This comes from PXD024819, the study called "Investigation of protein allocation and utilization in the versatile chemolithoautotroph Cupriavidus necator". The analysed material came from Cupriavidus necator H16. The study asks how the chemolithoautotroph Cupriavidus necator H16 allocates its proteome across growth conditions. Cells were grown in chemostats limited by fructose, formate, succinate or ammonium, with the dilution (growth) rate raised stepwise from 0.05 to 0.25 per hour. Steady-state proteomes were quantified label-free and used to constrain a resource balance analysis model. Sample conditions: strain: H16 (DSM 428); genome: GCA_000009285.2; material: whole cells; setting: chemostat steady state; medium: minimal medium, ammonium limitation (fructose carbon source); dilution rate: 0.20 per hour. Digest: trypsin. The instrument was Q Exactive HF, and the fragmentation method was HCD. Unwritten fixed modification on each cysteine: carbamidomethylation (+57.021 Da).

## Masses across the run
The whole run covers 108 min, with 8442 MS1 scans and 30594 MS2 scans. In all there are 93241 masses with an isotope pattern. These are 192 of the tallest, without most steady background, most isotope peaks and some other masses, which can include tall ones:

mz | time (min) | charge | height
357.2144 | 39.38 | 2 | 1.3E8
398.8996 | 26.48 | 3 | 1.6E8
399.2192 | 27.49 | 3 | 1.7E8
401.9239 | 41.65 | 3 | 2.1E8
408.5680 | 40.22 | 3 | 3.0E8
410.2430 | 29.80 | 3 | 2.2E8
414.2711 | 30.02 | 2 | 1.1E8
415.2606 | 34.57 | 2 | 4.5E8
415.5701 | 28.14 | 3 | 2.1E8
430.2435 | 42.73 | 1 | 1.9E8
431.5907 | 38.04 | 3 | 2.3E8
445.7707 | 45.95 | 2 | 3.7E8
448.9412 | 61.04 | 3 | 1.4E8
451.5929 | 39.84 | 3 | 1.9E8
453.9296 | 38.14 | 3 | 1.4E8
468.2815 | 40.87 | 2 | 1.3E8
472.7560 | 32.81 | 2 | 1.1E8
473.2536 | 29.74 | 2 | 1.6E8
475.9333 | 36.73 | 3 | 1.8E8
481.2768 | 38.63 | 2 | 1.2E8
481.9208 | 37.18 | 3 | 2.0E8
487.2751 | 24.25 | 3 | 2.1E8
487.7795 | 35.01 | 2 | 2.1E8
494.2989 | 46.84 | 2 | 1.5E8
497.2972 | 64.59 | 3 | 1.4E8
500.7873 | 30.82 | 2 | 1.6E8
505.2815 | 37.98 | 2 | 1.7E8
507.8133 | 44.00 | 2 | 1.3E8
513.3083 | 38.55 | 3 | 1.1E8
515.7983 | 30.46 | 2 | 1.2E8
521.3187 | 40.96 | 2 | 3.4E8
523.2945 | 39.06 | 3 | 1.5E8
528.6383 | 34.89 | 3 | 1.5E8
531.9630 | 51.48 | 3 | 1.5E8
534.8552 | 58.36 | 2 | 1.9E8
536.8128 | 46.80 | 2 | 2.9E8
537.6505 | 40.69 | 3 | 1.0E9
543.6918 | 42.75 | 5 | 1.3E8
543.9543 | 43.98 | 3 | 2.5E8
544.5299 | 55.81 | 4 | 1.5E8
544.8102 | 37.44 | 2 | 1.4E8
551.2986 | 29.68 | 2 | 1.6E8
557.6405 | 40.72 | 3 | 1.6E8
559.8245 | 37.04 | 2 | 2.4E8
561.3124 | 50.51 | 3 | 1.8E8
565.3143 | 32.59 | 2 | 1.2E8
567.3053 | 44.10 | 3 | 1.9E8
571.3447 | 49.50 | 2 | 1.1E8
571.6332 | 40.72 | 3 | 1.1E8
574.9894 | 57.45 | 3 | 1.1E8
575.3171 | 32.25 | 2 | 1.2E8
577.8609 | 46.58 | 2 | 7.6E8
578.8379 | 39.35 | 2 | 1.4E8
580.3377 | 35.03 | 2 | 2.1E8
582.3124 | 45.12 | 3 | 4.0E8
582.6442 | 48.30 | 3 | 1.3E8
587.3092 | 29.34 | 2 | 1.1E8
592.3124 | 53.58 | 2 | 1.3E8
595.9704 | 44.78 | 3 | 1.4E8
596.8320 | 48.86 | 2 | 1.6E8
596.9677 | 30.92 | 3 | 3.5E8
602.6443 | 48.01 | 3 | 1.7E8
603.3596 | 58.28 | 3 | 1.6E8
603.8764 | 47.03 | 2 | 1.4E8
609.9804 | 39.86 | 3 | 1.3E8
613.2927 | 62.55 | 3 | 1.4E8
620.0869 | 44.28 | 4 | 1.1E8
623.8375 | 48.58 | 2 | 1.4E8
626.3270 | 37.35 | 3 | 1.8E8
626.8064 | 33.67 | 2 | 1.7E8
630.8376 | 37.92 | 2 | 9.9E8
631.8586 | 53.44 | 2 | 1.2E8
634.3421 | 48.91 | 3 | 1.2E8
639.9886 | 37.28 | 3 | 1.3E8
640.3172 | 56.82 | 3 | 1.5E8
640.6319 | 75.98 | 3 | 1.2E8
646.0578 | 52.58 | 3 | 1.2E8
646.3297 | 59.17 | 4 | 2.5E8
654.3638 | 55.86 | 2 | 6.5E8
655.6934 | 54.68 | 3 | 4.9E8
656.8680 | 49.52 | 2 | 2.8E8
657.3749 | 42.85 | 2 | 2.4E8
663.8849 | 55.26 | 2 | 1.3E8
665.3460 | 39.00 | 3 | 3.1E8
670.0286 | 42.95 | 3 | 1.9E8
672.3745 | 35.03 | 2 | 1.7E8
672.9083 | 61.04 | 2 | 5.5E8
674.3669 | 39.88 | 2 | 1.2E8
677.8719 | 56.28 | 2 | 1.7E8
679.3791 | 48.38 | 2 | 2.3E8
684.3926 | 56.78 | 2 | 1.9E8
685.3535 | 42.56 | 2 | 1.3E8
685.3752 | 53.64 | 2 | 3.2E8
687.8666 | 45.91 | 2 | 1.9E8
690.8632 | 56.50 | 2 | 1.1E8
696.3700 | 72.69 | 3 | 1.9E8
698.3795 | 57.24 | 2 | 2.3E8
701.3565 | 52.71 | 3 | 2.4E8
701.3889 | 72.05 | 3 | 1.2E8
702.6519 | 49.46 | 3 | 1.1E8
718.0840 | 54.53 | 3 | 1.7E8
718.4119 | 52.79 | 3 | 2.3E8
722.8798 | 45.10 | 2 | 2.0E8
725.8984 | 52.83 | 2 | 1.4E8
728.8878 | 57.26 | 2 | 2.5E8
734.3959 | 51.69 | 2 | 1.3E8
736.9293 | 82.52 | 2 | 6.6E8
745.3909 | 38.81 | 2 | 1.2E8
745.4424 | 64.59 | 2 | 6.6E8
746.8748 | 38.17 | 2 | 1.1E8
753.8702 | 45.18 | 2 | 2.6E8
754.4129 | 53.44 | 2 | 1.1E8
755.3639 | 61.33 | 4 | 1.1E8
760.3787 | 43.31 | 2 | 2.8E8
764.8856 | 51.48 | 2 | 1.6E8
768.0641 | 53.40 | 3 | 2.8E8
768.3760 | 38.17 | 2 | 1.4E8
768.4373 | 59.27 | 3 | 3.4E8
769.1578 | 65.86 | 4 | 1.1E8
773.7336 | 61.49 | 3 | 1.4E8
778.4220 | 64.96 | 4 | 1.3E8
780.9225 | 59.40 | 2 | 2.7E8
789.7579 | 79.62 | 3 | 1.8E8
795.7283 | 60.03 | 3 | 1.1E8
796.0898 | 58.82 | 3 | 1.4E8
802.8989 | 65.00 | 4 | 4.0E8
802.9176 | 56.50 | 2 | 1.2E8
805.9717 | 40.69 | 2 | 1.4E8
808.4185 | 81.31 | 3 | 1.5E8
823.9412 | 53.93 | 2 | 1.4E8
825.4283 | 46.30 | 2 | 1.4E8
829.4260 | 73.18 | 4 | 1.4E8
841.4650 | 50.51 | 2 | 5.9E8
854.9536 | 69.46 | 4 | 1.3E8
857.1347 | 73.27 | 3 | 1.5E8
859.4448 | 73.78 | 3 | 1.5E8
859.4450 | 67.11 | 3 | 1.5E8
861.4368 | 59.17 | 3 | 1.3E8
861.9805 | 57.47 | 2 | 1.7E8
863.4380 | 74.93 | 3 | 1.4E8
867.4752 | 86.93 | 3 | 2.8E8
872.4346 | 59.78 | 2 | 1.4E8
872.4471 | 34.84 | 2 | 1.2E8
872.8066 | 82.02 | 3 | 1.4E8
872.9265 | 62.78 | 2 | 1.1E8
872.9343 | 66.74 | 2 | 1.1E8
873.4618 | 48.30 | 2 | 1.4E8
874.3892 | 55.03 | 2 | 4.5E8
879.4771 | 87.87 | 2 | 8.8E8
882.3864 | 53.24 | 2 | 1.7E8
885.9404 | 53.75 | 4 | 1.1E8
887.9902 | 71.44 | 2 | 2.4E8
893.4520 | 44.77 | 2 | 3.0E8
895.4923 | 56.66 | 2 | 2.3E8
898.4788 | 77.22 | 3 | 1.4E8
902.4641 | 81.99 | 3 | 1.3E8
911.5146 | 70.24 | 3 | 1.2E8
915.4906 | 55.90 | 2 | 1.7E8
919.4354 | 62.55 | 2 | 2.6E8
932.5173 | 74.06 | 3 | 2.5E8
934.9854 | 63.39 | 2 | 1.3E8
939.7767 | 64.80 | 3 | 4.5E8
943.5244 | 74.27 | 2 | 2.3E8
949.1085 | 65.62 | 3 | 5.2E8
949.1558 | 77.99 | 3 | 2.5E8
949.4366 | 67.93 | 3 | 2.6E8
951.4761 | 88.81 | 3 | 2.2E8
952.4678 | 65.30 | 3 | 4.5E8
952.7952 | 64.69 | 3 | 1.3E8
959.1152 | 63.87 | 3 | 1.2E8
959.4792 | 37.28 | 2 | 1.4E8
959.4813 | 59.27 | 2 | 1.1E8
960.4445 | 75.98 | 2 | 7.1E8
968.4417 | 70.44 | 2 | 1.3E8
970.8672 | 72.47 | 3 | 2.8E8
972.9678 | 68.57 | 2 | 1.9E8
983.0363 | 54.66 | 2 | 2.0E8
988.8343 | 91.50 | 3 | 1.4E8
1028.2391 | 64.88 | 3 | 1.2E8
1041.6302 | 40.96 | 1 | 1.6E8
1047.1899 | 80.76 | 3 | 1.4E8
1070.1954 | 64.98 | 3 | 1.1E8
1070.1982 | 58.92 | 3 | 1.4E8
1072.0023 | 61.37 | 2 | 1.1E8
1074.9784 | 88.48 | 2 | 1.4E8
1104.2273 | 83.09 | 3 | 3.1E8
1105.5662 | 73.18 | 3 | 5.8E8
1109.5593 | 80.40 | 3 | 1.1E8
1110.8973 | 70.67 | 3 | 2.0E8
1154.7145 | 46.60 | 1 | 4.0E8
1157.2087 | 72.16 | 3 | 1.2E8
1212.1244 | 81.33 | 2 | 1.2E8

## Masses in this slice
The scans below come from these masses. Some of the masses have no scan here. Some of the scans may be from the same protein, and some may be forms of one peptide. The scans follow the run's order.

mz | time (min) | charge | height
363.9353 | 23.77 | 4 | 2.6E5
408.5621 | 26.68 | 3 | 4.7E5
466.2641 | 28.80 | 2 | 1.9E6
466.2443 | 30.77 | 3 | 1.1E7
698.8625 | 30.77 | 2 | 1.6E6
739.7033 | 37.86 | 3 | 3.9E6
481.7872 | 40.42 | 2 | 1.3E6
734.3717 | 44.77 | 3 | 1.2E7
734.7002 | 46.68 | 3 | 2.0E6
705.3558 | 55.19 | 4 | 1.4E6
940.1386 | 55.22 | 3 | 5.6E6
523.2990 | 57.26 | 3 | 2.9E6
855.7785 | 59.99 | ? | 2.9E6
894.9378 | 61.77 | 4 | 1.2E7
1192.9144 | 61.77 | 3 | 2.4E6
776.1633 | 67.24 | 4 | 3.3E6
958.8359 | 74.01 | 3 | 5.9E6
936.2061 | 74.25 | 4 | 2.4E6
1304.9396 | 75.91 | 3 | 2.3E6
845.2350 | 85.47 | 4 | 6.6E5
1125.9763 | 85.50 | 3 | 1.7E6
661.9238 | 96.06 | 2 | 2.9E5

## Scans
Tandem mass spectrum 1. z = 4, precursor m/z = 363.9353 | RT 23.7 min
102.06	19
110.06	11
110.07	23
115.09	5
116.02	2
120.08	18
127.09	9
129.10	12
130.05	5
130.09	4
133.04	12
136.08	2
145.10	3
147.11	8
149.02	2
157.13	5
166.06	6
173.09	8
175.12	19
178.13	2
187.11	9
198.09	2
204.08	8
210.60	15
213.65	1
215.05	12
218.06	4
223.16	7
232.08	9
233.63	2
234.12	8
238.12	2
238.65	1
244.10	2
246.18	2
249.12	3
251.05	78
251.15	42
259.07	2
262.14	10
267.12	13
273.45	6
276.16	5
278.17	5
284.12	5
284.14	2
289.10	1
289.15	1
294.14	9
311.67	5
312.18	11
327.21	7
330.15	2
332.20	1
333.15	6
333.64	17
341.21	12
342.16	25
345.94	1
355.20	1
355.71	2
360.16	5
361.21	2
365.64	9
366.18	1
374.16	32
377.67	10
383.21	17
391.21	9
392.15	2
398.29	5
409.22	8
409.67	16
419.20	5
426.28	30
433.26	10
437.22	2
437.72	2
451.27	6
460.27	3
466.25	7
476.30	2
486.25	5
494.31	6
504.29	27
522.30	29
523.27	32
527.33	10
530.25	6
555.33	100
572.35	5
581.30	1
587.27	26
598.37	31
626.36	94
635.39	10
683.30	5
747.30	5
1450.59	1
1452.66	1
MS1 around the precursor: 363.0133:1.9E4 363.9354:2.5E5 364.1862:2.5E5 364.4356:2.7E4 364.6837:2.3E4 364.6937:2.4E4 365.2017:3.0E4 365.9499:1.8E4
Peptide matches:
1. LHISALACGM[Oxidation]AHR | low, 50%
2. LHLSALACGM[Oxidation]AHR | low, 50%
These differ only by I and L, which have the same mass.
Marked peaks for the first candidate: 175.12 (y1), 312.18 (y2), 383.21 (y3), 530.25 (y4), 587.27 (y5), 294.14 (y5^2), 747.30 (y6), 374.16 (y6^2), 409.67 (y7^2), 273.45 (y7^3), 251.15 (b2), 451.27 (b4), 522.30 (b5), 635.39 (b6), 466.25 (y4-CH4SO), 523.27 (y5-CH4SO), 262.14 (y5-CH4SO^2), 683.30 (y6-CH4SO), 342.16 (y6-CH4SO^2), 365.64 (y6-NH3^2), 377.67 (y7-CH4SO^2), 433.26 (b4-H2O), 504.29 (b5-H2O), 223.16 (a2), 494.31 (a5), 289.10 (int(ACG)), 409.22 (int(HISA)), 110.07 (imm. H), 133.04 (imm. C(cam))

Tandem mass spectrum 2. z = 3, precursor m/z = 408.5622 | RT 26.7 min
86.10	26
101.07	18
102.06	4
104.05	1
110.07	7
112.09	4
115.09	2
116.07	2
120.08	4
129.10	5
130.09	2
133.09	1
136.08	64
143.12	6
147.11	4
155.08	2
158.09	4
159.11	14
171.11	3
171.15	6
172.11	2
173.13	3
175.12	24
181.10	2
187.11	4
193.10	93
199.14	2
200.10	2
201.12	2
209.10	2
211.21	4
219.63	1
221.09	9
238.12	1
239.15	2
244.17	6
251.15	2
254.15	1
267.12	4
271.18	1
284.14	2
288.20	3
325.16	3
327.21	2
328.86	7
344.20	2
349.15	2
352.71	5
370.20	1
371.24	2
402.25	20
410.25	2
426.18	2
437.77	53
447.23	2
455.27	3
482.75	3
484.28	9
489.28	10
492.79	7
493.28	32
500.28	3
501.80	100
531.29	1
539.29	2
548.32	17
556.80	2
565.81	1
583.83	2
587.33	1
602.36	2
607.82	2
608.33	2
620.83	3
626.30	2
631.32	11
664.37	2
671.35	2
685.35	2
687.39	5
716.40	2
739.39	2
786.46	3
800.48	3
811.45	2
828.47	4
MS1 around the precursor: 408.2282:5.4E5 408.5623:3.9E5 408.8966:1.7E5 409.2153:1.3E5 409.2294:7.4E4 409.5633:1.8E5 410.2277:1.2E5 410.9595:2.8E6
Peptide matches:
1. GYQAVRPYLR picked at isotope +1 | very high, 99%
Marked peaks: 175.12 (y1), 288.20 (y2), 548.32 (y4), 352.71 (y5^2), 402.25 (y6^2), 437.77 (y7^2), 501.80 (y8^2), 221.09 (b2), 349.15 (b3), 158.09 (y1-NH3), 271.18 (y2-NH3), 531.29 (y4-NH3), 687.39 (y5-NH3), 344.20 (y5-NH3^2), 786.46 (y6-NH3), 493.28 (y8-NH3^2), 193.10 (a2), 143.12 (int(AV-CO)), 171.11 (int(AV)), 172.11 (int(QA-CO)), 200.10 (int(QA)), 327.21 (int(AVR)), 455.27 (int(QAVR)), 86.10 (imm. L/I), 101.07 (imm. Q), 112.09 (imm. R-NH3), 136.08 (imm. Y)

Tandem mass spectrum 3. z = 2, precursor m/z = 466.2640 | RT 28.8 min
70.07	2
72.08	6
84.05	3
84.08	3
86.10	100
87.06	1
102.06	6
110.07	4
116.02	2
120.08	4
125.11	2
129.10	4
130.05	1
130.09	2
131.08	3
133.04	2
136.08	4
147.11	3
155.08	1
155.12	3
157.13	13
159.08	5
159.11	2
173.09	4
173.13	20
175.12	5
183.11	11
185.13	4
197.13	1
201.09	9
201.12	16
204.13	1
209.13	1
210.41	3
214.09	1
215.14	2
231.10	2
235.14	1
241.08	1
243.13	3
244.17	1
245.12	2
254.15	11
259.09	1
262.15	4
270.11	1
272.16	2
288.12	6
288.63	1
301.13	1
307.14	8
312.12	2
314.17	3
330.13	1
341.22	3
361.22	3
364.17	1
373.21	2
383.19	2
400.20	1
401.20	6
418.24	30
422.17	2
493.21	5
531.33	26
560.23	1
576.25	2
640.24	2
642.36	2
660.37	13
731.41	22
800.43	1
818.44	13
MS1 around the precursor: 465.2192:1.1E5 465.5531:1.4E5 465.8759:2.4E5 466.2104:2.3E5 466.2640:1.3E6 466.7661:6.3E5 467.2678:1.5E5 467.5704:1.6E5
Peptide matches:
1. LSAELGVSR | very high, 99%
Marked peaks: 175.12 (y1), 262.15 (y2), 361.22 (y3), 418.24 (y4), 531.33 (y5), 660.37 (y6), 731.41 (y7), 818.44 (y8), 201.12 (b2), 272.16 (b3), 401.20 (b4), 245.12 (y2-NH3), 642.36 (y6-H2O), 800.43 (y8-H2O), 183.11 (b2-H2O), 254.15 (b3-H2O), 383.19 (b4-H2O), 173.13 (a2), 244.17 (a3), 373.21 (a4), 131.08 (int(SA-CO)), 159.08 (int(SA)), 173.09 (int(AE-CO)), 201.09 (int(AE)), 215.14 (int(EL-CO)), 243.13 (int(EL)), 270.11 (int(SAE-H2O)), 288.12 (int(SAE)), 314.17 (int(AEL)), 72.08 (imm. V), 84.05 (imm. E-H2O), 86.10 (imm. L/I), 102.06 (imm. E)

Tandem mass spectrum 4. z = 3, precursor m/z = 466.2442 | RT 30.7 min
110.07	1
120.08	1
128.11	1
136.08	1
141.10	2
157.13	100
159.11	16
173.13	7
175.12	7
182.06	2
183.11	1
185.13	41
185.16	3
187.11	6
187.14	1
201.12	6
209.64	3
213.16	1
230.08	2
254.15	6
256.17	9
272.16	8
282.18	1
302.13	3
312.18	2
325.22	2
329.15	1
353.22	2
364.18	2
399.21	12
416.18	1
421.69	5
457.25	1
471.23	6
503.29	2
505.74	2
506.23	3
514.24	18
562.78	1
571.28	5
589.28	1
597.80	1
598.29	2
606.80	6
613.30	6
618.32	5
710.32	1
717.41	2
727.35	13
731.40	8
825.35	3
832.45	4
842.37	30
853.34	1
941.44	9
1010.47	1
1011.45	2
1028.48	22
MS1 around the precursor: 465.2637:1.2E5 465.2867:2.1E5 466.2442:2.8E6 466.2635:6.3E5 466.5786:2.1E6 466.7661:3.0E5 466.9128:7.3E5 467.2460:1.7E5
Peptide matches:
1. AIALSVDNVDSHR | very high, 99%
Marked peaks: 175.12 (y1), 312.18 (y2), 399.21 (y3), 514.24 (y4), 613.30 (y5), 727.35 (y6), 364.18 (y6^2), 842.37 (y7), 421.69 (y7^2), 941.44 (y8), 471.23 (y8^2), 1028.48 (y9), 571.28 (y10^2), 606.80 (y11^2), 185.13 (b2), 256.17 (b3), 710.32 (y6-NH3), 825.35 (y7-NH3), 1010.47 (y9-H2O), 1011.45 (y9-NH3), 505.74 (y9-H2O^2), 506.23 (y9-NH3^2), 562.78 (y10-NH3^2), 597.80 (y11-H2O^2), 598.29 (y11-NH3^2), 157.13 (a2), 159.11 (int(SV-CO)), 187.11 (int(SV)), 230.08 (int(DN)), 254.15 (int(ALS-H2O)), 272.16 (int(ALS)), 302.13 (int(SVD)), 329.15 (int(VDN)), 416.18 (int(SVDN)), 110.07 (imm. H)
Probable second peptide in the scan: VTLDTNLR (2+), giving 201.12 (b2), 503.29 (y4), 618.32 (y5), 731.40 (y6), 832.45 (y7)

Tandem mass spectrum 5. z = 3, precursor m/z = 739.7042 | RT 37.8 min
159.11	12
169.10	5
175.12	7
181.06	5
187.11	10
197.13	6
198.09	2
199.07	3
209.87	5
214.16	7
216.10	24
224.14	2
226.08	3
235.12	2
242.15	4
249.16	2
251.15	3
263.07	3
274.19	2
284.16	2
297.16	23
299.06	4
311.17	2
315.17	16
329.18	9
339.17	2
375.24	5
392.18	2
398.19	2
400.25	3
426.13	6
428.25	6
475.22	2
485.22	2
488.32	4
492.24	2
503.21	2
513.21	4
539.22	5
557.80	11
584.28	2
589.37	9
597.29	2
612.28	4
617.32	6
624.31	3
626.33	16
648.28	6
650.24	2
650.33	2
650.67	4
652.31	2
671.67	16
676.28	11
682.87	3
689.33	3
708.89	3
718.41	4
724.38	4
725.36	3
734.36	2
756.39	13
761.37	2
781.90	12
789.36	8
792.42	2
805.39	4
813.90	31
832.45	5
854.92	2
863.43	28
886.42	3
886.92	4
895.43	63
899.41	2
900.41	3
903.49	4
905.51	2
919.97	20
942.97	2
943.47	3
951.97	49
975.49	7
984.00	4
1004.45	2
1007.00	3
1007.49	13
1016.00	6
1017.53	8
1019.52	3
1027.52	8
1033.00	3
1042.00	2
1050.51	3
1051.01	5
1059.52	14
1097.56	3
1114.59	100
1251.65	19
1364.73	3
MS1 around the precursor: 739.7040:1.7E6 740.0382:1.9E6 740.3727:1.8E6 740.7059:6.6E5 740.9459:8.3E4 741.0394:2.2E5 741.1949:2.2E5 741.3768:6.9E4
Peptide matches:
1. VSQLYDM[Oxidation]IHPNANETLTVR | very high, 99%
Marked peaks: 175.12 (y1), 274.19 (y2), 375.24 (y3), 488.32 (y4), 589.37 (y5), 718.41 (y6), 832.45 (y7), 903.49 (y8), 1017.53 (y9), 1114.59 (y10), 557.80 (y10^2), 1251.65 (y11), 626.33 (y11^2), 1364.73 (y12), 682.87 (y12^2), 756.39 (y13^2), 813.90 (y14^2), 895.43 (y15^2), 951.97 (y16^2), 1016.00 (y17^2), 1059.52 (y18^2), 187.11 (b2), 315.17 (b3), 428.25 (b4), 1097.56 (y10-NH3), 617.32 (y11-H2O^2), 724.38 (y13-CH4SO^2), 781.90 (y14-CH4SO^2), 805.39 (y14-NH3^2), 863.43 (y15-CH4SO^2), 886.42 (y15-H2O^2), 886.92 (y15-NH3^2), 919.97 (y16-CH4SO^2), 942.97 (y16-H2O^2), 943.47 (y16-NH3^2), 984.00 (y17-CH4SO^2), 1007.00 (y17-H2O^2), 1007.49 (y17-NH3^2), 1027.52 (y18-CH4SO^2), 1050.51 (y18-H2O^2), 1051.01 (y18-NH3^2), 169.10 (b2-H2O), 297.16 (b3-H2O), 159.11 (a2), 400.25 (a4), 198.09 (int(SQ-H2O)), 214.16 (int(QL-CO)), 216.10 (int(SQ)), 235.12 (int(HP)), 242.15 (int(QL)), 251.15 (int(IH)), 263.07 (int(DM[Oxidation])), 311.17 (int(SQL-H2O)), 329.18 (int(SQL)), 392.18 (int(LYD)), 398.19 (int(M[Oxidation]IH)), 426.13 (int(YDM[Oxidation])), 492.24 (int(SQLY)), 513.21 (int(DM[Oxidation]IH)), 539.22 (int(LYDM[Oxidation]))

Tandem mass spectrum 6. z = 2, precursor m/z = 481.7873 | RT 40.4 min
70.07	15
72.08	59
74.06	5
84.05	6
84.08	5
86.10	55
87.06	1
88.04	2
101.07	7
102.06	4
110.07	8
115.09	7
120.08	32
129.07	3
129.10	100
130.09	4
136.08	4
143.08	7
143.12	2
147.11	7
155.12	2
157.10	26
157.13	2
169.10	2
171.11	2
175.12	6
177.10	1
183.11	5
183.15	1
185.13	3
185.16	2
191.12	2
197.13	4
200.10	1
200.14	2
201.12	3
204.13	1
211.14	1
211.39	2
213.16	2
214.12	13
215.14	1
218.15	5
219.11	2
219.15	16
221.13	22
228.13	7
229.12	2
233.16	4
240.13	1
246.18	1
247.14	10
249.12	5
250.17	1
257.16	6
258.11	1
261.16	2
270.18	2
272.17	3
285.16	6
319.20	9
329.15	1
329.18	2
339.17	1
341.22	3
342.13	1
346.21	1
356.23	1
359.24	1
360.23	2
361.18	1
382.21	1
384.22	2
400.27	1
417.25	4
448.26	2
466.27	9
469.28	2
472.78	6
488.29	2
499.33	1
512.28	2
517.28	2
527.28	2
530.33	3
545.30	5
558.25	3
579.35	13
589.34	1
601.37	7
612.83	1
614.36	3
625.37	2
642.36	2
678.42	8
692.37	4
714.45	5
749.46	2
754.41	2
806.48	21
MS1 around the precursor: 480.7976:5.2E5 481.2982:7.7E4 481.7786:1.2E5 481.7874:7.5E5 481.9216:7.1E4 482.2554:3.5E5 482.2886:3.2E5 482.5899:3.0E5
Peptide matches:
1. K[Acetyl]IGFIGTGK | very low, 30%
Marked peaks: 147.11 (y1), 204.13 (y2), 341.22 (b3), 488.29 (b4), 601.37 (b5), 129.10 (y1-H2O), 130.09 (y1-NH3), 143.12 (a1), 472.78 (precursor-H2O^2), 74.06 (imm. T), 84.08 (imm. K-NH3), 86.10 (imm. L/I), 120.08 (imm. F)

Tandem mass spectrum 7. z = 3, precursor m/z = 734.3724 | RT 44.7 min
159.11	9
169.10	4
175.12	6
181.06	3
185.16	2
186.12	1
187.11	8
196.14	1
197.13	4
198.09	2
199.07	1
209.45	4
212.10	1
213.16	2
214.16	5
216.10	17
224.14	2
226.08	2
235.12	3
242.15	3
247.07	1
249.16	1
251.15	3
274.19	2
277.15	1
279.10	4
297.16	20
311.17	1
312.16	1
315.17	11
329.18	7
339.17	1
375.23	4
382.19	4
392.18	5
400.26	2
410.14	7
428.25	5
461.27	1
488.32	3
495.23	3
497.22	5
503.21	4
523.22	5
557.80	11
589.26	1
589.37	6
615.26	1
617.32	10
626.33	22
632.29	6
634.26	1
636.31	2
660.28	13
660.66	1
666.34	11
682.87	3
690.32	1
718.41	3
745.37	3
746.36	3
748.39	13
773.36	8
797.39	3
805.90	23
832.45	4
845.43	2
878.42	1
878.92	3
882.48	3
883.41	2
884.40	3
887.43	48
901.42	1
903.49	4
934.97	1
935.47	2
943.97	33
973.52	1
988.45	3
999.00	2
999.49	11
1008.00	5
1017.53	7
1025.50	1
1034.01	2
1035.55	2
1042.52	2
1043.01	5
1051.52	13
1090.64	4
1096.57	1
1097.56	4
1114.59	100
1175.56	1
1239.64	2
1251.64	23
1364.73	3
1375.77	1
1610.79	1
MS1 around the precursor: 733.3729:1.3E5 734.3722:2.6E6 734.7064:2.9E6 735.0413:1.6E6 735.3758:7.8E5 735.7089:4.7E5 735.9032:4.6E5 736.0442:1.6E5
Against scan 5, this peptide measures about 16.00 Da lighter. Shared peaks include that scan's y8, y9, y10, y10^2, y11, y11^2, y12 and y12^2. Shifted by that mass, divided by the ion's charge: scan 5's y13^2 to 748.39, y14^2 to 805.90, y15^2 to 887.43, y16^2 to 943.97, y17^2 to 1008.00.
Peptide matches:
1. VSQLYDMIHPNANETLTVR | very high, 99%
Marked peaks: 175.12 (y1), 274.19 (y2), 375.23 (y3), 488.32 (y4), 589.37 (y5), 718.41 (y6), 832.45 (y7), 903.49 (y8), 1017.53 (y9), 1114.59 (y10), 557.80 (y10^2), 1251.64 (y11), 626.33 (y11^2), 1364.73 (y12), 682.87 (y12^2), 748.39 (y13^2), 1610.79 (y14), 805.90 (y14^2), 887.43 (y15^2), 943.97 (y16^2), 1008.00 (y17^2), 1051.52 (y18^2), 187.11 (b2), 315.17 (b3), 428.25 (b4), 1096.57 (y10-H2O), 1097.56 (y10-NH3), 617.32 (y11-H2O^2), 797.39 (y14-NH3^2), 878.42 (y15-H2O^2), 878.92 (y15-NH3^2), 934.97 (y16-H2O^2), 935.47 (y16-NH3^2), 999.00 (y17-H2O^2), 999.49 (y17-NH3^2), 1042.52 (y18-H2O^2), 1043.01 (y18-NH3^2), 169.10 (b2-H2O), 297.16 (b3-H2O), 159.11 (a2), 400.26 (a4), 198.09 (int(SQ-H2O)), 212.10 (int(PN)), 214.16 (int(QL-CO)), 216.10 (int(SQ)), 235.12 (int(HP)), 242.15 (int(QL)), 247.07 (int(DM)), 249.16 (int(LY-CO)), 251.15 (int(IH)), 277.15 (int(LY)), 279.10 (int(YD)), 311.17 (int(SQL-H2O)), 329.18 (int(SQL)), 382.19 (int(MIH)), 392.18 (int(LYD)), 410.14 (int(YDM)), 497.22 (int(DMIH)), 523.22 (int(LYDM))

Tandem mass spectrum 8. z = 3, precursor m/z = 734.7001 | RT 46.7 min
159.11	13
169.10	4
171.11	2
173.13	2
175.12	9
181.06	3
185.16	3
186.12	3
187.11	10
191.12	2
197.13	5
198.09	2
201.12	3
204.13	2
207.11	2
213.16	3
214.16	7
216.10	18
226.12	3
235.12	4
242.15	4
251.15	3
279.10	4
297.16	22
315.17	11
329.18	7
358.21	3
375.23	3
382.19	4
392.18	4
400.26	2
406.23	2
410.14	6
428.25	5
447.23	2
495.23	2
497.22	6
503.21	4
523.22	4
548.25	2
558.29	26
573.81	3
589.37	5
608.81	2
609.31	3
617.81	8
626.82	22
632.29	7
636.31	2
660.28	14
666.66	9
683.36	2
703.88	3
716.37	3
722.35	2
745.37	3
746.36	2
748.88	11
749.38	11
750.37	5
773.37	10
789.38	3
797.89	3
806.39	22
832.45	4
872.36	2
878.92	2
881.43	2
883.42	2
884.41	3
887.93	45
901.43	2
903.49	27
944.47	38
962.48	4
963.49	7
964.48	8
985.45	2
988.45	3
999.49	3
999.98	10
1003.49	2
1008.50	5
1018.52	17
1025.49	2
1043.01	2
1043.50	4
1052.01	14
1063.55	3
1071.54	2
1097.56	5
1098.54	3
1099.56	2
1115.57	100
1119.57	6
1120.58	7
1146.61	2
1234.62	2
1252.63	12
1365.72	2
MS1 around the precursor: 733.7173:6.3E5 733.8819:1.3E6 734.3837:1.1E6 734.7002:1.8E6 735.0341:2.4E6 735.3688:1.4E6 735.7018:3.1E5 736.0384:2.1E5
Compared with scan 7, this peptide measures about 0.98 Da heavier. The peaks in common include scan 7's b2, b3, b4, y1, y3, y5, y7 and y8. Shifted by that mass, divided by the ion's charge: scan 7's y9 to 1018.52, y10 to 1115.57, y10^2 to 558.29, y11 to 1252.63, y11^2 to 626.82.
Peptide matches:
1. VSQLYDMIHPN[Deamidated]ANETLTVR | very high, 99%
Marked peaks: 175.12 (y1), 375.23 (y3), 589.37 (y5), 832.45 (y7), 903.49 (y8), 1018.52 (y9), 1115.57 (y10), 558.29 (y10^2), 1252.63 (y11), 626.82 (y11^2), 1365.72 (y12), 683.36 (y12^2), 748.88 (y13^2), 806.39 (y14^2), 887.93 (y15^2), 944.47 (y16^2), 1008.50 (y17^2), 1052.01 (y18^2), 187.11 (b2), 315.17 (b3), 428.25 (b4), 358.21 (y3-NH3), 1097.56 (y10-H2O), 1098.54 (y10-NH3), 1234.62 (y11-H2O), 617.81 (y11-H2O^2), 878.92 (y15-H2O^2), 999.49 (y17-H2O^2), 999.98 (y17-NH3^2), 1043.01 (y18-H2O^2), 1043.50 (y18-NH3^2), 169.10 (b2-H2O), 297.16 (b3-H2O), 159.11 (a2), 400.26 (a4), 173.13 (int(TV-CO)), 198.09 (int(SQ-H2O)), 201.12 (int(TV)), 214.16 (int(QL-CO)), 216.10 (int(SQ)), 235.12 (int(HP)), 242.15 (int(QL)), 251.15 (int(IH)), 279.10 (int(YD)), 329.18 (int(SQL)), 382.19 (int(MIH)), 392.18 (int(LYD)), 410.14 (int(YDM)), 497.22 (int(DMIH)), 523.22 (int(LYDM)), 749.38 (y13^2 iso1)

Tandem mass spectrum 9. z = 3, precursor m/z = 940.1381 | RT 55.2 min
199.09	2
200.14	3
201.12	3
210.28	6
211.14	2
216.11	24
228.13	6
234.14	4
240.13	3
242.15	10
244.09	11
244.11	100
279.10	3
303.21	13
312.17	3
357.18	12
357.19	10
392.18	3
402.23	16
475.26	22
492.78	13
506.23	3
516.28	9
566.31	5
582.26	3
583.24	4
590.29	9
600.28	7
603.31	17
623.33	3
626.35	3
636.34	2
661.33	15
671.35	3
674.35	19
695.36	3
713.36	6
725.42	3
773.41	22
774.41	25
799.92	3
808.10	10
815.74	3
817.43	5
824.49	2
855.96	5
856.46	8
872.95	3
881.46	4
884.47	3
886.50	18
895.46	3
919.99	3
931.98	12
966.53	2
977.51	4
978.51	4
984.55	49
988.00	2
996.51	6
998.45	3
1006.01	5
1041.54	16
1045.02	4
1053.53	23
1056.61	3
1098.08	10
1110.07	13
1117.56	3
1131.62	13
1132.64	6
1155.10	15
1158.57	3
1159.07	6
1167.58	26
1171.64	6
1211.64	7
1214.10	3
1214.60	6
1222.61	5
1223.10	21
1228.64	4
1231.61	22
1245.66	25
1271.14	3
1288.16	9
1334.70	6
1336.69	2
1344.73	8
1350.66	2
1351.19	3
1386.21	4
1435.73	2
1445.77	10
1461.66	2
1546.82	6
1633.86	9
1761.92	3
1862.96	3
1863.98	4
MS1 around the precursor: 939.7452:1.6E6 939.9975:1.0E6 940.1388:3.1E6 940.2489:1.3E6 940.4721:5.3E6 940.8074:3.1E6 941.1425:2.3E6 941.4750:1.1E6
Peptide matches:
1. GWIQDINETQSTTVNFPILADGDRK | very high, 99%
Marked peaks: 303.21 (y2), 475.26 (y4), 590.29 (y5), 661.33 (y6), 774.41 (y7), 984.55 (y9), 492.78 (y9^2), 1131.62 (y10), 566.31 (y10^2), 1245.66 (y11), 623.33 (y11^2), 1344.73 (y12), 1445.77 (y13), 1546.82 (y14), 1633.86 (y15), 817.43 (y15^2), 1761.92 (y16), 881.46 (y16^2), 1862.96 (y17), 931.98 (y17^2), 996.51 (y18^2), 1053.53 (y19^2), 1110.07 (y20^2), 1167.58 (y21^2), 1231.61 (y22^2), 1288.16 (y23^2), 244.11 (b2), 357.19 (b3), 600.28 (b5), 713.36 (b6), 966.53 (y9-H2O), 1228.64 (y11-NH3), 872.95 (y16-NH3^2), 988.00 (y18-NH3^2), 1045.02 (y19-NH3^2), 1158.57 (y21-H2O^2), 1159.07 (y21-NH3^2), 1222.61 (y22-H2O^2), 1223.10 (y22-NH3^2), 582.26 (b5-H2O), 695.36 (b6-H2O), 216.11 (a2), 200.14 (int(IN-CO)), 201.12 (int(TV)), 211.14 (int(PI)), 228.13 (int(IN)), 242.15 (int(IQ)), 244.09 (int(QD)), 357.18 (int(IQD)), 1863.98 (y17 iso1)
Probable second peptide in the scan: SDKPVVVVGSM[Oxidation]RPGTALGADGALNLYDAVLVASNPASK (4+), giving 234.14 (y2), 402.23 (y4), 516.28 (y5), 603.31 (y6), 626.35 (b6), 674.35 (y7), 725.42 (b7), 773.41 (y8), 824.49 (b8), 886.50 (y9), 1056.61 (y11), 1171.64 (y12), 1334.70 (y13)

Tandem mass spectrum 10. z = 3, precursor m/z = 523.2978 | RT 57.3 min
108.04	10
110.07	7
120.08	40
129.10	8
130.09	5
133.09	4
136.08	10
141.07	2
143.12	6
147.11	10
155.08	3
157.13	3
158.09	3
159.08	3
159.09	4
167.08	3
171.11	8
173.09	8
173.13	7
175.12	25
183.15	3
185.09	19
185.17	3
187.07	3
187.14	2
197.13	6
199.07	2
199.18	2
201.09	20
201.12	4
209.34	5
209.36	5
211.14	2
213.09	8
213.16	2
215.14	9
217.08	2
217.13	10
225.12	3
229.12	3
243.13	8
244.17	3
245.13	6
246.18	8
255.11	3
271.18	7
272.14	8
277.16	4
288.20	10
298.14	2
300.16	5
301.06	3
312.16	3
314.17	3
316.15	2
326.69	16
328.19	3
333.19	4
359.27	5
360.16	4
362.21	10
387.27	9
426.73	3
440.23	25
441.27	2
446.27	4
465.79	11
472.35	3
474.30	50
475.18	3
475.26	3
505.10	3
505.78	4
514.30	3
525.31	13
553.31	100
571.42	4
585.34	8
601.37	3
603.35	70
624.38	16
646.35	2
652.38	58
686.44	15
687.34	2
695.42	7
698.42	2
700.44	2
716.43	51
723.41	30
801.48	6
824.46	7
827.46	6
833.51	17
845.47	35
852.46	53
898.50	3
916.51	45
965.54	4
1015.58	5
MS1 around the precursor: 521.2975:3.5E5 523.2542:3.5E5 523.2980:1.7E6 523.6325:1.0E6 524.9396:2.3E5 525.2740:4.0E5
Peptide matches:
1. RDPALVAELESVLR | very high, 99%
Marked peaks: 175.12 (y1), 288.20 (y2), 387.27 (y3), 474.30 (y4), 603.35 (y5), 716.43 (y6), 845.47 (y7), 916.51 (y8), 1015.58 (y9), 272.14 (b2), 440.23 (b4), 553.31 (b5), 277.16 (b5^2), 652.38 (b6), 326.69 (b6^2), 723.41 (b7), 362.21 (b7^2), 852.46 (b8), 426.73 (b8^2), 965.54 (b9), 158.09 (y1-NH3), 271.18 (y2-NH3), 585.34 (y5-H2O), 698.42 (y6-H2O), 827.46 (y7-H2O), 898.50 (y8-H2O), 255.11 (b2-NH3), 525.31 (a5), 624.38 (a6), 695.42 (a7), 824.46 (a8), 143.12 (int(VA-CO)), 171.11 (int(VA)), 173.09 (int(AE-CO)), 185.09 (int(DP-CO)), 185.17 (int(LV-CO)), 199.07 (int(ES-H2O)), 201.09 (int(AE)), 213.09 (int(DP)), 213.16 (int(LV)), 215.14 (int(EL-CO)), 217.08 (int(ES)), 225.12 (int(EL-H2O)), 243.13 (int(EL)), 298.14 (int(ESV-H2O)), 300.16 (int(VAE)), 314.17 (int(AEL)), 316.15 (int(ESV))

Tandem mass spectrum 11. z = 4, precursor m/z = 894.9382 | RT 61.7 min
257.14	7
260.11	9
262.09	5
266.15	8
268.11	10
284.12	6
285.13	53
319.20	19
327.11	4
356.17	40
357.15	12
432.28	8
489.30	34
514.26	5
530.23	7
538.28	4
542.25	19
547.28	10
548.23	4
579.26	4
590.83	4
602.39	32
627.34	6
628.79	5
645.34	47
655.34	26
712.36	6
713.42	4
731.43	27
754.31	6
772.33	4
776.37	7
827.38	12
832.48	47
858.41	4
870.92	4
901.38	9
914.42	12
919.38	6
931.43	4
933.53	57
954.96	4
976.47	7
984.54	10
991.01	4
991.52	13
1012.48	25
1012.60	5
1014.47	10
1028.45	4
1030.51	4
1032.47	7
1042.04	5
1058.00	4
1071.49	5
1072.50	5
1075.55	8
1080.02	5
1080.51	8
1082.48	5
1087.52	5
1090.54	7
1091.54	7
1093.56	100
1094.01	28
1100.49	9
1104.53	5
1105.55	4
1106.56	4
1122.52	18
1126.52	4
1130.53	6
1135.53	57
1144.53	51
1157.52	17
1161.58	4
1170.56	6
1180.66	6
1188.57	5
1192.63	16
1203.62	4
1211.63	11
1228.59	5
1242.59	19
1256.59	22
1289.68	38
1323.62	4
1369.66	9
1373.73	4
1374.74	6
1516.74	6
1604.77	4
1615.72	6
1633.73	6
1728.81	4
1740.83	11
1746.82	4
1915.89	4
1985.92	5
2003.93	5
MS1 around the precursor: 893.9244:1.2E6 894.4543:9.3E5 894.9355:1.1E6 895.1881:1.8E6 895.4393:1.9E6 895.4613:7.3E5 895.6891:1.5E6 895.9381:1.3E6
Peptide matches:
1. FHAWLGDSWGVLFSHPADYTPVCTTELGLTAK | very high, 99%
Marked peaks: 319.20 (y3), 432.28 (y4), 489.30 (y5), 602.39 (y6), 731.43 (y7), 832.48 (y8), 933.53 (y9), 1093.56 (y10), 547.28 (y10^2), 1192.63 (y11), 1289.68 (y12), 645.34 (y12^2), 1104.53 (y20^2), 285.13 (b2), 356.17 (b3), 542.25 (b4), 655.34 (b5), 712.36 (b6), 827.38 (b7), 914.42 (b8), 1100.49 (b9), 1157.52 (b10), 579.26 (b10^2), 1256.59 (b11), 628.79 (b11^2), 1369.66 (b12), 1516.74 (b13), 1740.83 (b15), 870.92 (b15^2), 954.96 (b17^2), 1012.48 (b18^2), 1094.01 (b19^2), 1144.53 (b20^2), 1242.59 (b22^2), 713.42 (y7-H2O), 1075.55 (y10-H2O), 538.28 (y10-H2O^2), 1082.48 (b9-H2O), 1135.53 (b20-H2O^2), 257.14 (a2), 514.26 (a4), 627.34 (a5), 1072.50 (a9), 1228.59 (a11), 260.11 (int(VC)), 262.09 (int(CT)), 284.12 (int(PAD)), 548.23 (int(PADYT))

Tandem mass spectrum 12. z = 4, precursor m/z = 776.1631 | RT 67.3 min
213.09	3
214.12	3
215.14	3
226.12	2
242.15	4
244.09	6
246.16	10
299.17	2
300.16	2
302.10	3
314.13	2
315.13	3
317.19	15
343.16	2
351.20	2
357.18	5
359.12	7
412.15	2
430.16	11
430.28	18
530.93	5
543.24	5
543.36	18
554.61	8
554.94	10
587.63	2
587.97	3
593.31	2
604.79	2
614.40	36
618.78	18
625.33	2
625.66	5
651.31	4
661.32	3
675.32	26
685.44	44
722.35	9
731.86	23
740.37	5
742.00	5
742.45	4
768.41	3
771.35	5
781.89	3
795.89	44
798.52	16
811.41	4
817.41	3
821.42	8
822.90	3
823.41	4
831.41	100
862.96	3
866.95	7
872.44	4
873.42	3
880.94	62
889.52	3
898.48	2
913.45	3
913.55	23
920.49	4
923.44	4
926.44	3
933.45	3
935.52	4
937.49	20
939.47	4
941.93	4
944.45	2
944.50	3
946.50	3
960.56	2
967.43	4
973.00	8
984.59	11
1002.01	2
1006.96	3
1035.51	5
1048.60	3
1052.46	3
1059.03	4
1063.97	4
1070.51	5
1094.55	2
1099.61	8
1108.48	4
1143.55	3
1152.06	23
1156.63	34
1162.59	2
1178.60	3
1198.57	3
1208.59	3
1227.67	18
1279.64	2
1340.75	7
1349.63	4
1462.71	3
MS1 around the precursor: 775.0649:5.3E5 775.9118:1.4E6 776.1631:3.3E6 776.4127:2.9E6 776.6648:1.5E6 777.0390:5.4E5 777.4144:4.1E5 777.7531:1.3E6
Peptide matches:
1. ARQNWDEHAQILQAVIAGDADLAALLAAR picked at isotope +1 | very high, 99%
Marked peaks: 246.16 (y2), 317.19 (y3), 430.28 (y4), 543.36 (y5), 614.40 (y6), 685.44 (y7), 798.52 (y8), 913.55 (y9), 984.59 (y10), 1099.61 (y11), 1156.63 (y12), 1227.67 (y13), 1340.75 (y14), 771.35 (b6), 618.78 (b10^2), 1349.63 (b11), 675.32 (b11^2), 1462.71 (b12), 731.86 (b12^2), 795.89 (b13^2), 530.93 (b13^3), 831.41 (b14^2), 554.61 (b14^3), 880.94 (b15^2), 587.63 (b15^3), 937.49 (b16^2), 625.33 (b16^3), 973.00 (b17^2), 1059.03 (b19^2), 1094.55 (b20^2), 1152.06 (b21^2), 1279.64 (b24^2), 822.90 (b14-NH3^2), 1143.55 (b21-NH3^2), 242.15 (int(QI)), 244.09 (int(AGD)), 299.17 (int(QAV)), 300.16 (int(ADL)), 302.10 (int(DAD)), 315.13 (int(AGDA)), 357.18 (int(IAGD)), 359.12 (int(GDAD)), 554.94 (b14^3 iso1), 587.97 (b15^3 iso1), 625.66 (b16^3 iso1), 823.41 (b14-NH3^2 iso1)

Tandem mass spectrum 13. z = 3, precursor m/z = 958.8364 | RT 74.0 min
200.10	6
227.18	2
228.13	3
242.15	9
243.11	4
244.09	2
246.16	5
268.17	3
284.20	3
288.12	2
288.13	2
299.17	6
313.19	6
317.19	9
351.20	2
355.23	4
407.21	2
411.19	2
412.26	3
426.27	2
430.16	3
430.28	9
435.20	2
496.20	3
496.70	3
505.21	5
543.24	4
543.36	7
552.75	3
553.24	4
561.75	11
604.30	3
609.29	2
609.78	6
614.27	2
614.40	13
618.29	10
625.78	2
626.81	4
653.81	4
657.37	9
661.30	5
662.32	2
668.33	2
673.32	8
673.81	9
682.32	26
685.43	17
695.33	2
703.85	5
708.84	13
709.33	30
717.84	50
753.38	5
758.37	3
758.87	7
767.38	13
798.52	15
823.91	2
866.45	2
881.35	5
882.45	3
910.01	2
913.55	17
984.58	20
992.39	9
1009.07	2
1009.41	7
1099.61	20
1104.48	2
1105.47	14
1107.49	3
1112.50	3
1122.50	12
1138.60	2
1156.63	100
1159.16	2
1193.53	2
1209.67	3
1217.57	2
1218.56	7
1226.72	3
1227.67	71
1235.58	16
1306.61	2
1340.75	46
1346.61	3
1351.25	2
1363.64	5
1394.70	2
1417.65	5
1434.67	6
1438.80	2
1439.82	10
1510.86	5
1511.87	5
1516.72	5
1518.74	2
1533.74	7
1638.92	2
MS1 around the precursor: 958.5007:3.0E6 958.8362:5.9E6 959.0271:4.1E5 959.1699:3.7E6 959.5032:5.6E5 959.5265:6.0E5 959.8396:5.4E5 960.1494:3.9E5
Peptide matches:
1. QNWDEHAQILQAVIAGDADLAALLAAR picked at isotope +1 | very high, 99%
Marked peaks: 246.16 (y2), 317.19 (y3), 430.28 (y4), 543.36 (y5), 614.40 (y6), 685.43 (y7), 798.52 (y8), 913.55 (y9), 984.58 (y10), 1099.61 (y11), 1156.63 (y12), 1227.67 (y13), 1340.75 (y14), 1439.82 (y15), 1510.86 (y16), 1638.92 (y17), 243.11 (b2), 881.35 (b7), 1009.41 (b8), 505.21 (b8^2), 1122.50 (b9), 561.75 (b9^2), 1235.58 (b10), 618.29 (b10^2), 1363.64 (b11), 682.32 (b11^2), 1434.67 (b12), 717.84 (b12^2), 1533.74 (b13), 767.38 (b13^2), 823.91 (b14^2), 992.39 (b8-NH3), 496.20 (b8-H2O^2), 496.70 (b8-NH3^2), 1104.48 (b9-H2O), 1105.47 (b9-NH3), 552.75 (b9-H2O^2), 553.24 (b9-NH3^2), 1217.57 (b10-H2O), 1218.56 (b10-NH3), 609.29 (b10-H2O^2), 609.78 (b10-NH3^2), 1346.61 (b11-NH3), 673.32 (b11-H2O^2), 673.81 (b11-NH3^2), 1417.65 (b12-NH3), 708.84 (b12-H2O^2), 709.33 (b12-NH3^2), 1516.72 (b13-NH3), 758.37 (b13-H2O^2), 758.87 (b13-NH3^2), 200.10 (int(AQ)), 227.18 (int(IL)), 242.15 (int(QI)), 244.09 (int(AGD)), 284.20 (int(AVI)), 299.17 (int(QAV)), 313.19 (int(AQI)), 355.23 (int(QIL)), 412.26 (int(LQAV)), 426.27 (int(AQIL)), 1511.87 (y16 iso1)

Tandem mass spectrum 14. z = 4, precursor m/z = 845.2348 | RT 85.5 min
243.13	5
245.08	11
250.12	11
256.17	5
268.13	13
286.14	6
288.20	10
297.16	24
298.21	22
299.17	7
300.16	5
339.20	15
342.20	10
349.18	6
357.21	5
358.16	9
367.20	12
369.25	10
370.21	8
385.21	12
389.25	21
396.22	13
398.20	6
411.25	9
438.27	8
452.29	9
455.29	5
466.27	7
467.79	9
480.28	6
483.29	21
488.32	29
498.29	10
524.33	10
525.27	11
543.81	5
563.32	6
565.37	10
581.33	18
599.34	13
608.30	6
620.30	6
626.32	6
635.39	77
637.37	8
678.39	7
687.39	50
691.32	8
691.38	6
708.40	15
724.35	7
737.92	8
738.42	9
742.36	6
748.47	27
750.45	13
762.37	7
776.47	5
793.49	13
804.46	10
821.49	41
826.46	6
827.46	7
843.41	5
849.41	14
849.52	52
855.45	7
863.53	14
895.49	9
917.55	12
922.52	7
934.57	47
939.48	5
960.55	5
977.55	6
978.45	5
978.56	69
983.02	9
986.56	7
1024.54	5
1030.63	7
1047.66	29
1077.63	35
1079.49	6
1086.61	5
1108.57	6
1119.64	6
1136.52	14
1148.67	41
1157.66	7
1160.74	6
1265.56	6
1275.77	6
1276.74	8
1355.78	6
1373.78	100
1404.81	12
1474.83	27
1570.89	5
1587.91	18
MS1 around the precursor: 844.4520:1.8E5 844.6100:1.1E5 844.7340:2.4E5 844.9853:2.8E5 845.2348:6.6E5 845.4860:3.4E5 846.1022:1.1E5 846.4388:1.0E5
Peptide matches:
1. ALLANPQLLILDEPTSVLTPQAVETLFVTLR picked at isotope +2 | very high, 99%
Marked peaks: 288.20 (y2), 389.25 (y3), 488.32 (y4), 635.39 (y5), 748.47 (y6), 849.52 (y7), 978.56 (y8), 1077.63 (y9), 1148.67 (y10), 1373.78 (y12), 687.39 (y12^2), 1474.83 (y13), 737.92 (y13^2), 1587.91 (y14), 986.56 (y18^2), 298.21 (b3), 369.25 (b4), 483.29 (b5), 708.40 (b7), 821.49 (b8), 934.57 (b9), 1047.66 (b10), 1160.74 (b11), 1275.77 (b12), 1404.81 (b13), 960.55 (y8-H2O), 1355.78 (y12-H2O), 678.39 (y12-H2O^2), 1570.89 (y14-NH3), 977.55 (y18-H2O^2), 466.27 (b5-NH3), 563.32 (b6-NH3), 804.46 (b8-NH3), 917.55 (b9-NH3), 1030.63 (b10-NH3), 245.08 (int(DE)), 268.13 (int(PTS-H2O)), 286.14 (int(PTS)), 297.16 (int(PQA)), 299.17 (int(LAN)), 300.16 (int(AVE)), 339.20 (int(PQL)), 342.20 (int(ILD)), 358.16 (int(LDE)), 385.21 (int(PTSV)), 396.22 (int(LANP)), 398.20 (int(TPQA)), 452.29 (int(PQLL)), 498.29 (int(PTSVL)), 525.27 (int(PQAVE)), 565.37 (int(PQLLI)), 599.34 (int(PTSVLT)), 626.32 (int(PQAVET)), 738.42 (y13^2 iso1)

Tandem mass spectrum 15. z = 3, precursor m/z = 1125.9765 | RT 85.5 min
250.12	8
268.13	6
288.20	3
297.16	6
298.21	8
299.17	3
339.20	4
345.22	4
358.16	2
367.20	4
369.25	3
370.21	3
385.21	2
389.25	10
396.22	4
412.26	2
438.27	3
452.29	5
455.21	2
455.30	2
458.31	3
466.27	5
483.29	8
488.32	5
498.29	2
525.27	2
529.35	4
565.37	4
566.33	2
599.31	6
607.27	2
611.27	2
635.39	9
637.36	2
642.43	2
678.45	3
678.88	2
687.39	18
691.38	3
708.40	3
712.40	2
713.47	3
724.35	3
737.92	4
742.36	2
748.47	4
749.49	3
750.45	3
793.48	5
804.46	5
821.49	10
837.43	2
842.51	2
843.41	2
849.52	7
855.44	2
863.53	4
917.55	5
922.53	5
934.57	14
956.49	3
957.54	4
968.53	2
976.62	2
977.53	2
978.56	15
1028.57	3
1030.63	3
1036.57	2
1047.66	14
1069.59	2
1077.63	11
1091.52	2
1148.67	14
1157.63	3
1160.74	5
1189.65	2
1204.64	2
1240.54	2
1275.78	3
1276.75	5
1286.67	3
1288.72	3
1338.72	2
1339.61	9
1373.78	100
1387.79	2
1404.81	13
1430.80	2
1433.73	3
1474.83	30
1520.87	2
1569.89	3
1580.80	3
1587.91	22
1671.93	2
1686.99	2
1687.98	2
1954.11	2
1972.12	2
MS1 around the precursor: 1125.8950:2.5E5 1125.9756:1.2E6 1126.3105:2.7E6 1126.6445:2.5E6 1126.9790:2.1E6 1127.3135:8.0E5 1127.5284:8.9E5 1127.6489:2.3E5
Peptide matches:
1. ALLANPQLLILDEPTSVLTPQAVETLFVTLR | very high, 99%
Marked peaks: 288.20 (y2), 389.25 (y3), 488.32 (y4), 635.39 (y5), 748.47 (y6), 849.52 (y7), 978.56 (y8), 1077.63 (y9), 1148.67 (y10), 1373.78 (y12), 687.39 (y12^2), 1474.83 (y13), 737.92 (y13^2), 1587.91 (y14), 1686.99 (y15), 1972.12 (y18), 298.21 (b3), 369.25 (b4), 483.29 (b5), 708.40 (b7), 821.49 (b8), 934.57 (b9), 1047.66 (b10), 1160.74 (b11), 1404.81 (b13), 566.33 (y10-NH3^2), 678.88 (y12-NH3^2), 1569.89 (y14-H2O), 1954.11 (y18-H2O), 466.27 (b5-NH3), 691.38 (b7-NH3), 804.46 (b8-NH3), 917.55 (b9-NH3), 1030.63 (b10-NH3), 1387.79 (b13-NH3), 1671.93 (b16-H2O), 455.30 (a5), 297.16 (int(PQA)), 299.17 (int(LAN)), 339.20 (int(PQL)), 358.16 (int(LDE)), 385.21 (int(PTSV)), 396.22 (int(LANP)), 412.26 (int(LLAN)), 452.29 (int(PQLL)), 455.21 (int(LDEP)), 498.29 (int(PTSVL)), 525.27 (int(PQAVE)), 565.37 (int(PQLLI)), 678.45 (int(PQLLIL))

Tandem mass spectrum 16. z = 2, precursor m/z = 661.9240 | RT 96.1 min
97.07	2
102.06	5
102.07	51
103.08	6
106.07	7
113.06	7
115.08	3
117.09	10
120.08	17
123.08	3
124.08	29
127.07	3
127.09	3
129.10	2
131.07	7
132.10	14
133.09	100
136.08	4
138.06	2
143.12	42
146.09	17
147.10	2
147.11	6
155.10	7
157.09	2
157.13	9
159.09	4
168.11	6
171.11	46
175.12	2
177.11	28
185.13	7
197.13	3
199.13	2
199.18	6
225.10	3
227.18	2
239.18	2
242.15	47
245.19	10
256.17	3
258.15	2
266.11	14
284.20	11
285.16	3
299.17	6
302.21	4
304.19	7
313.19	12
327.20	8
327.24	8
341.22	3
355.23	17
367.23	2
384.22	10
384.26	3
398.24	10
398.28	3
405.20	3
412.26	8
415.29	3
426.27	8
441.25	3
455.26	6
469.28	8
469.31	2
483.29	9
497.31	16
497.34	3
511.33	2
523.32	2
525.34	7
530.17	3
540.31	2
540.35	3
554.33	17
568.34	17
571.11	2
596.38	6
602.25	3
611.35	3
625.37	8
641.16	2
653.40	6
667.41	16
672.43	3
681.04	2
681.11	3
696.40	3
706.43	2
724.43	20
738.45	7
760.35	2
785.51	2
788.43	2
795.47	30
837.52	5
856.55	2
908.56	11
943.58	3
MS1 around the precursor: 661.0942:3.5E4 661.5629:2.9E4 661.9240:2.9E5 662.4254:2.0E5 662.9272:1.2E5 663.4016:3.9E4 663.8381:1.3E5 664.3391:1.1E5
Peptide matches:
1. AVAIAAAVGALIGLL | low, 50%
2. AVALAAAVGALIGLL | low, 50%
These differ only by I and L, which have the same mass.
Marked peaks for the first candidate: 132.10 (y1), 245.19 (y2), 302.21 (y3), 415.29 (y4), 171.11 (b2), 242.15 (b3), 355.23 (b4), 426.27 (b5), 497.31 (b6), 568.34 (b7), 667.41 (b8), 724.43 (b9), 795.47 (b10), 908.56 (b11), 227.18 (y2-H2O), 284.20 (y3-H2O), 706.43 (b9-H2O), 143.12 (a2), 327.24 (a4), 398.28 (a5), 469.31 (a6), 540.35 (a7), 256.17 (int(AIA)), 299.17 (int(AAVG)), 313.19 (int(AAAV)), 327.20 (int(AIAA)), 341.22 (int(VGAL))

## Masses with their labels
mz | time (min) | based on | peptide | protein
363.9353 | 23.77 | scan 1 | LHISALACGM[Oxidation]AHR (I or L uncertain) | Acyl-CoA dehydrogenase (Q0JY37)
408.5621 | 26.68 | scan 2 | GYQAVRPYLR picked at isotope +1 | Peroxiredoxin (Q0K7X4)
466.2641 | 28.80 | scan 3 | LSAELGVSR | Transcriptional regulator (Q0K016)
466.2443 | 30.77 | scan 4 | AIALSVDNVDSHR | Peroxiredoxin (Q0K7X4)
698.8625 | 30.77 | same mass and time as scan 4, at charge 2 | AIALSVDNVDSHR | Peroxiredoxin (Q0K7X4)
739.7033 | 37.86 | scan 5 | VSQLYDM[Oxidation]IHPNANETLTVR | Peroxiredoxin (Q0K7X4)
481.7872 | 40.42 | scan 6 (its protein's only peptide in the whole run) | K[Acetyl]IGFIGTGK (only a guess) | NAD(P)-dependent oxidoreductase (A0A367P9Z0), if the peptide is right (rests on one peptide)
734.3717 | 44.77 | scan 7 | VSQLYDMIHPNANETLTVR | Peroxiredoxin (Q0K7X4)
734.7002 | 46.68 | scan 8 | VSQLYDMIHPN[Deamidated]ANETLTVR | Peroxiredoxin (Q0K7X4)
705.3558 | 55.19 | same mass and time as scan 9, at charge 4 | GWIQDINETQSTTVNFPILADGDRK | Peroxiredoxin (Q0K7X4)
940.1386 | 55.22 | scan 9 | GWIQDINETQSTTVNFPILADGDRK | Peroxiredoxin (Q0K7X4)
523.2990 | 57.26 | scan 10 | RDPALVAELESVLR | Transcriptional regulator (Q0K016)
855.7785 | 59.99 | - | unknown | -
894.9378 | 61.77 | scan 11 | FHAWLGDSWGVLFSHPADYTPVCTTELGLTAK | Peroxiredoxin (Q0K7X4)
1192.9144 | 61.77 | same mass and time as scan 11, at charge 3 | FHAWLGDSWGVLFSHPADYTPVCTTELGLTAK | Peroxiredoxin (Q0K7X4)
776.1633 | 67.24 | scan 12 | ARQNWDEHAQILQAVIAGDADLAALLAAR picked at isotope +1 | Transcriptional regulator (Q0K016)
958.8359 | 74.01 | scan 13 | QNWDEHAQILQAVIAGDADLAALLAAR picked at isotope +1 | Transcriptional regulator (Q0K016)
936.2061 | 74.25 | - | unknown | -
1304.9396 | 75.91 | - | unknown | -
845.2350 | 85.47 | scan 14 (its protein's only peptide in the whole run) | ALLANPQLLILDEPTSVLTPQAVETLFVTLR picked at isotope +2 | ABC transporter ATP-binding protein (Q0KD37) (rests on one peptide)
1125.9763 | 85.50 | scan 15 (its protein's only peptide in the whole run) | ALLANPQLLILDEPTSVLTPQAVETLFVTLR | ABC transporter ATP-binding protein (Q0KD37) (rests on one peptide)
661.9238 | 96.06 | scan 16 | AVAIAAAVGALIGLL (I or L uncertain) | DUF883 domain-containing protein (Q0KFB2)

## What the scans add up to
- Scans 2, 4, 5, 7, 8, 9 and 11: 5 peptides of Peroxiredoxin (H16_A2819, Q0K7X4). These scans cover residues 23-54, 66-122 and 196-205 of its 212 residues.
- Scans 3, 10, 12 and 13: 4 peptides of Transcriptional regulator (H16_B1876, Q0K016). These scans cover residues 51-59, 115-128 and 185-213 of its 235 residues.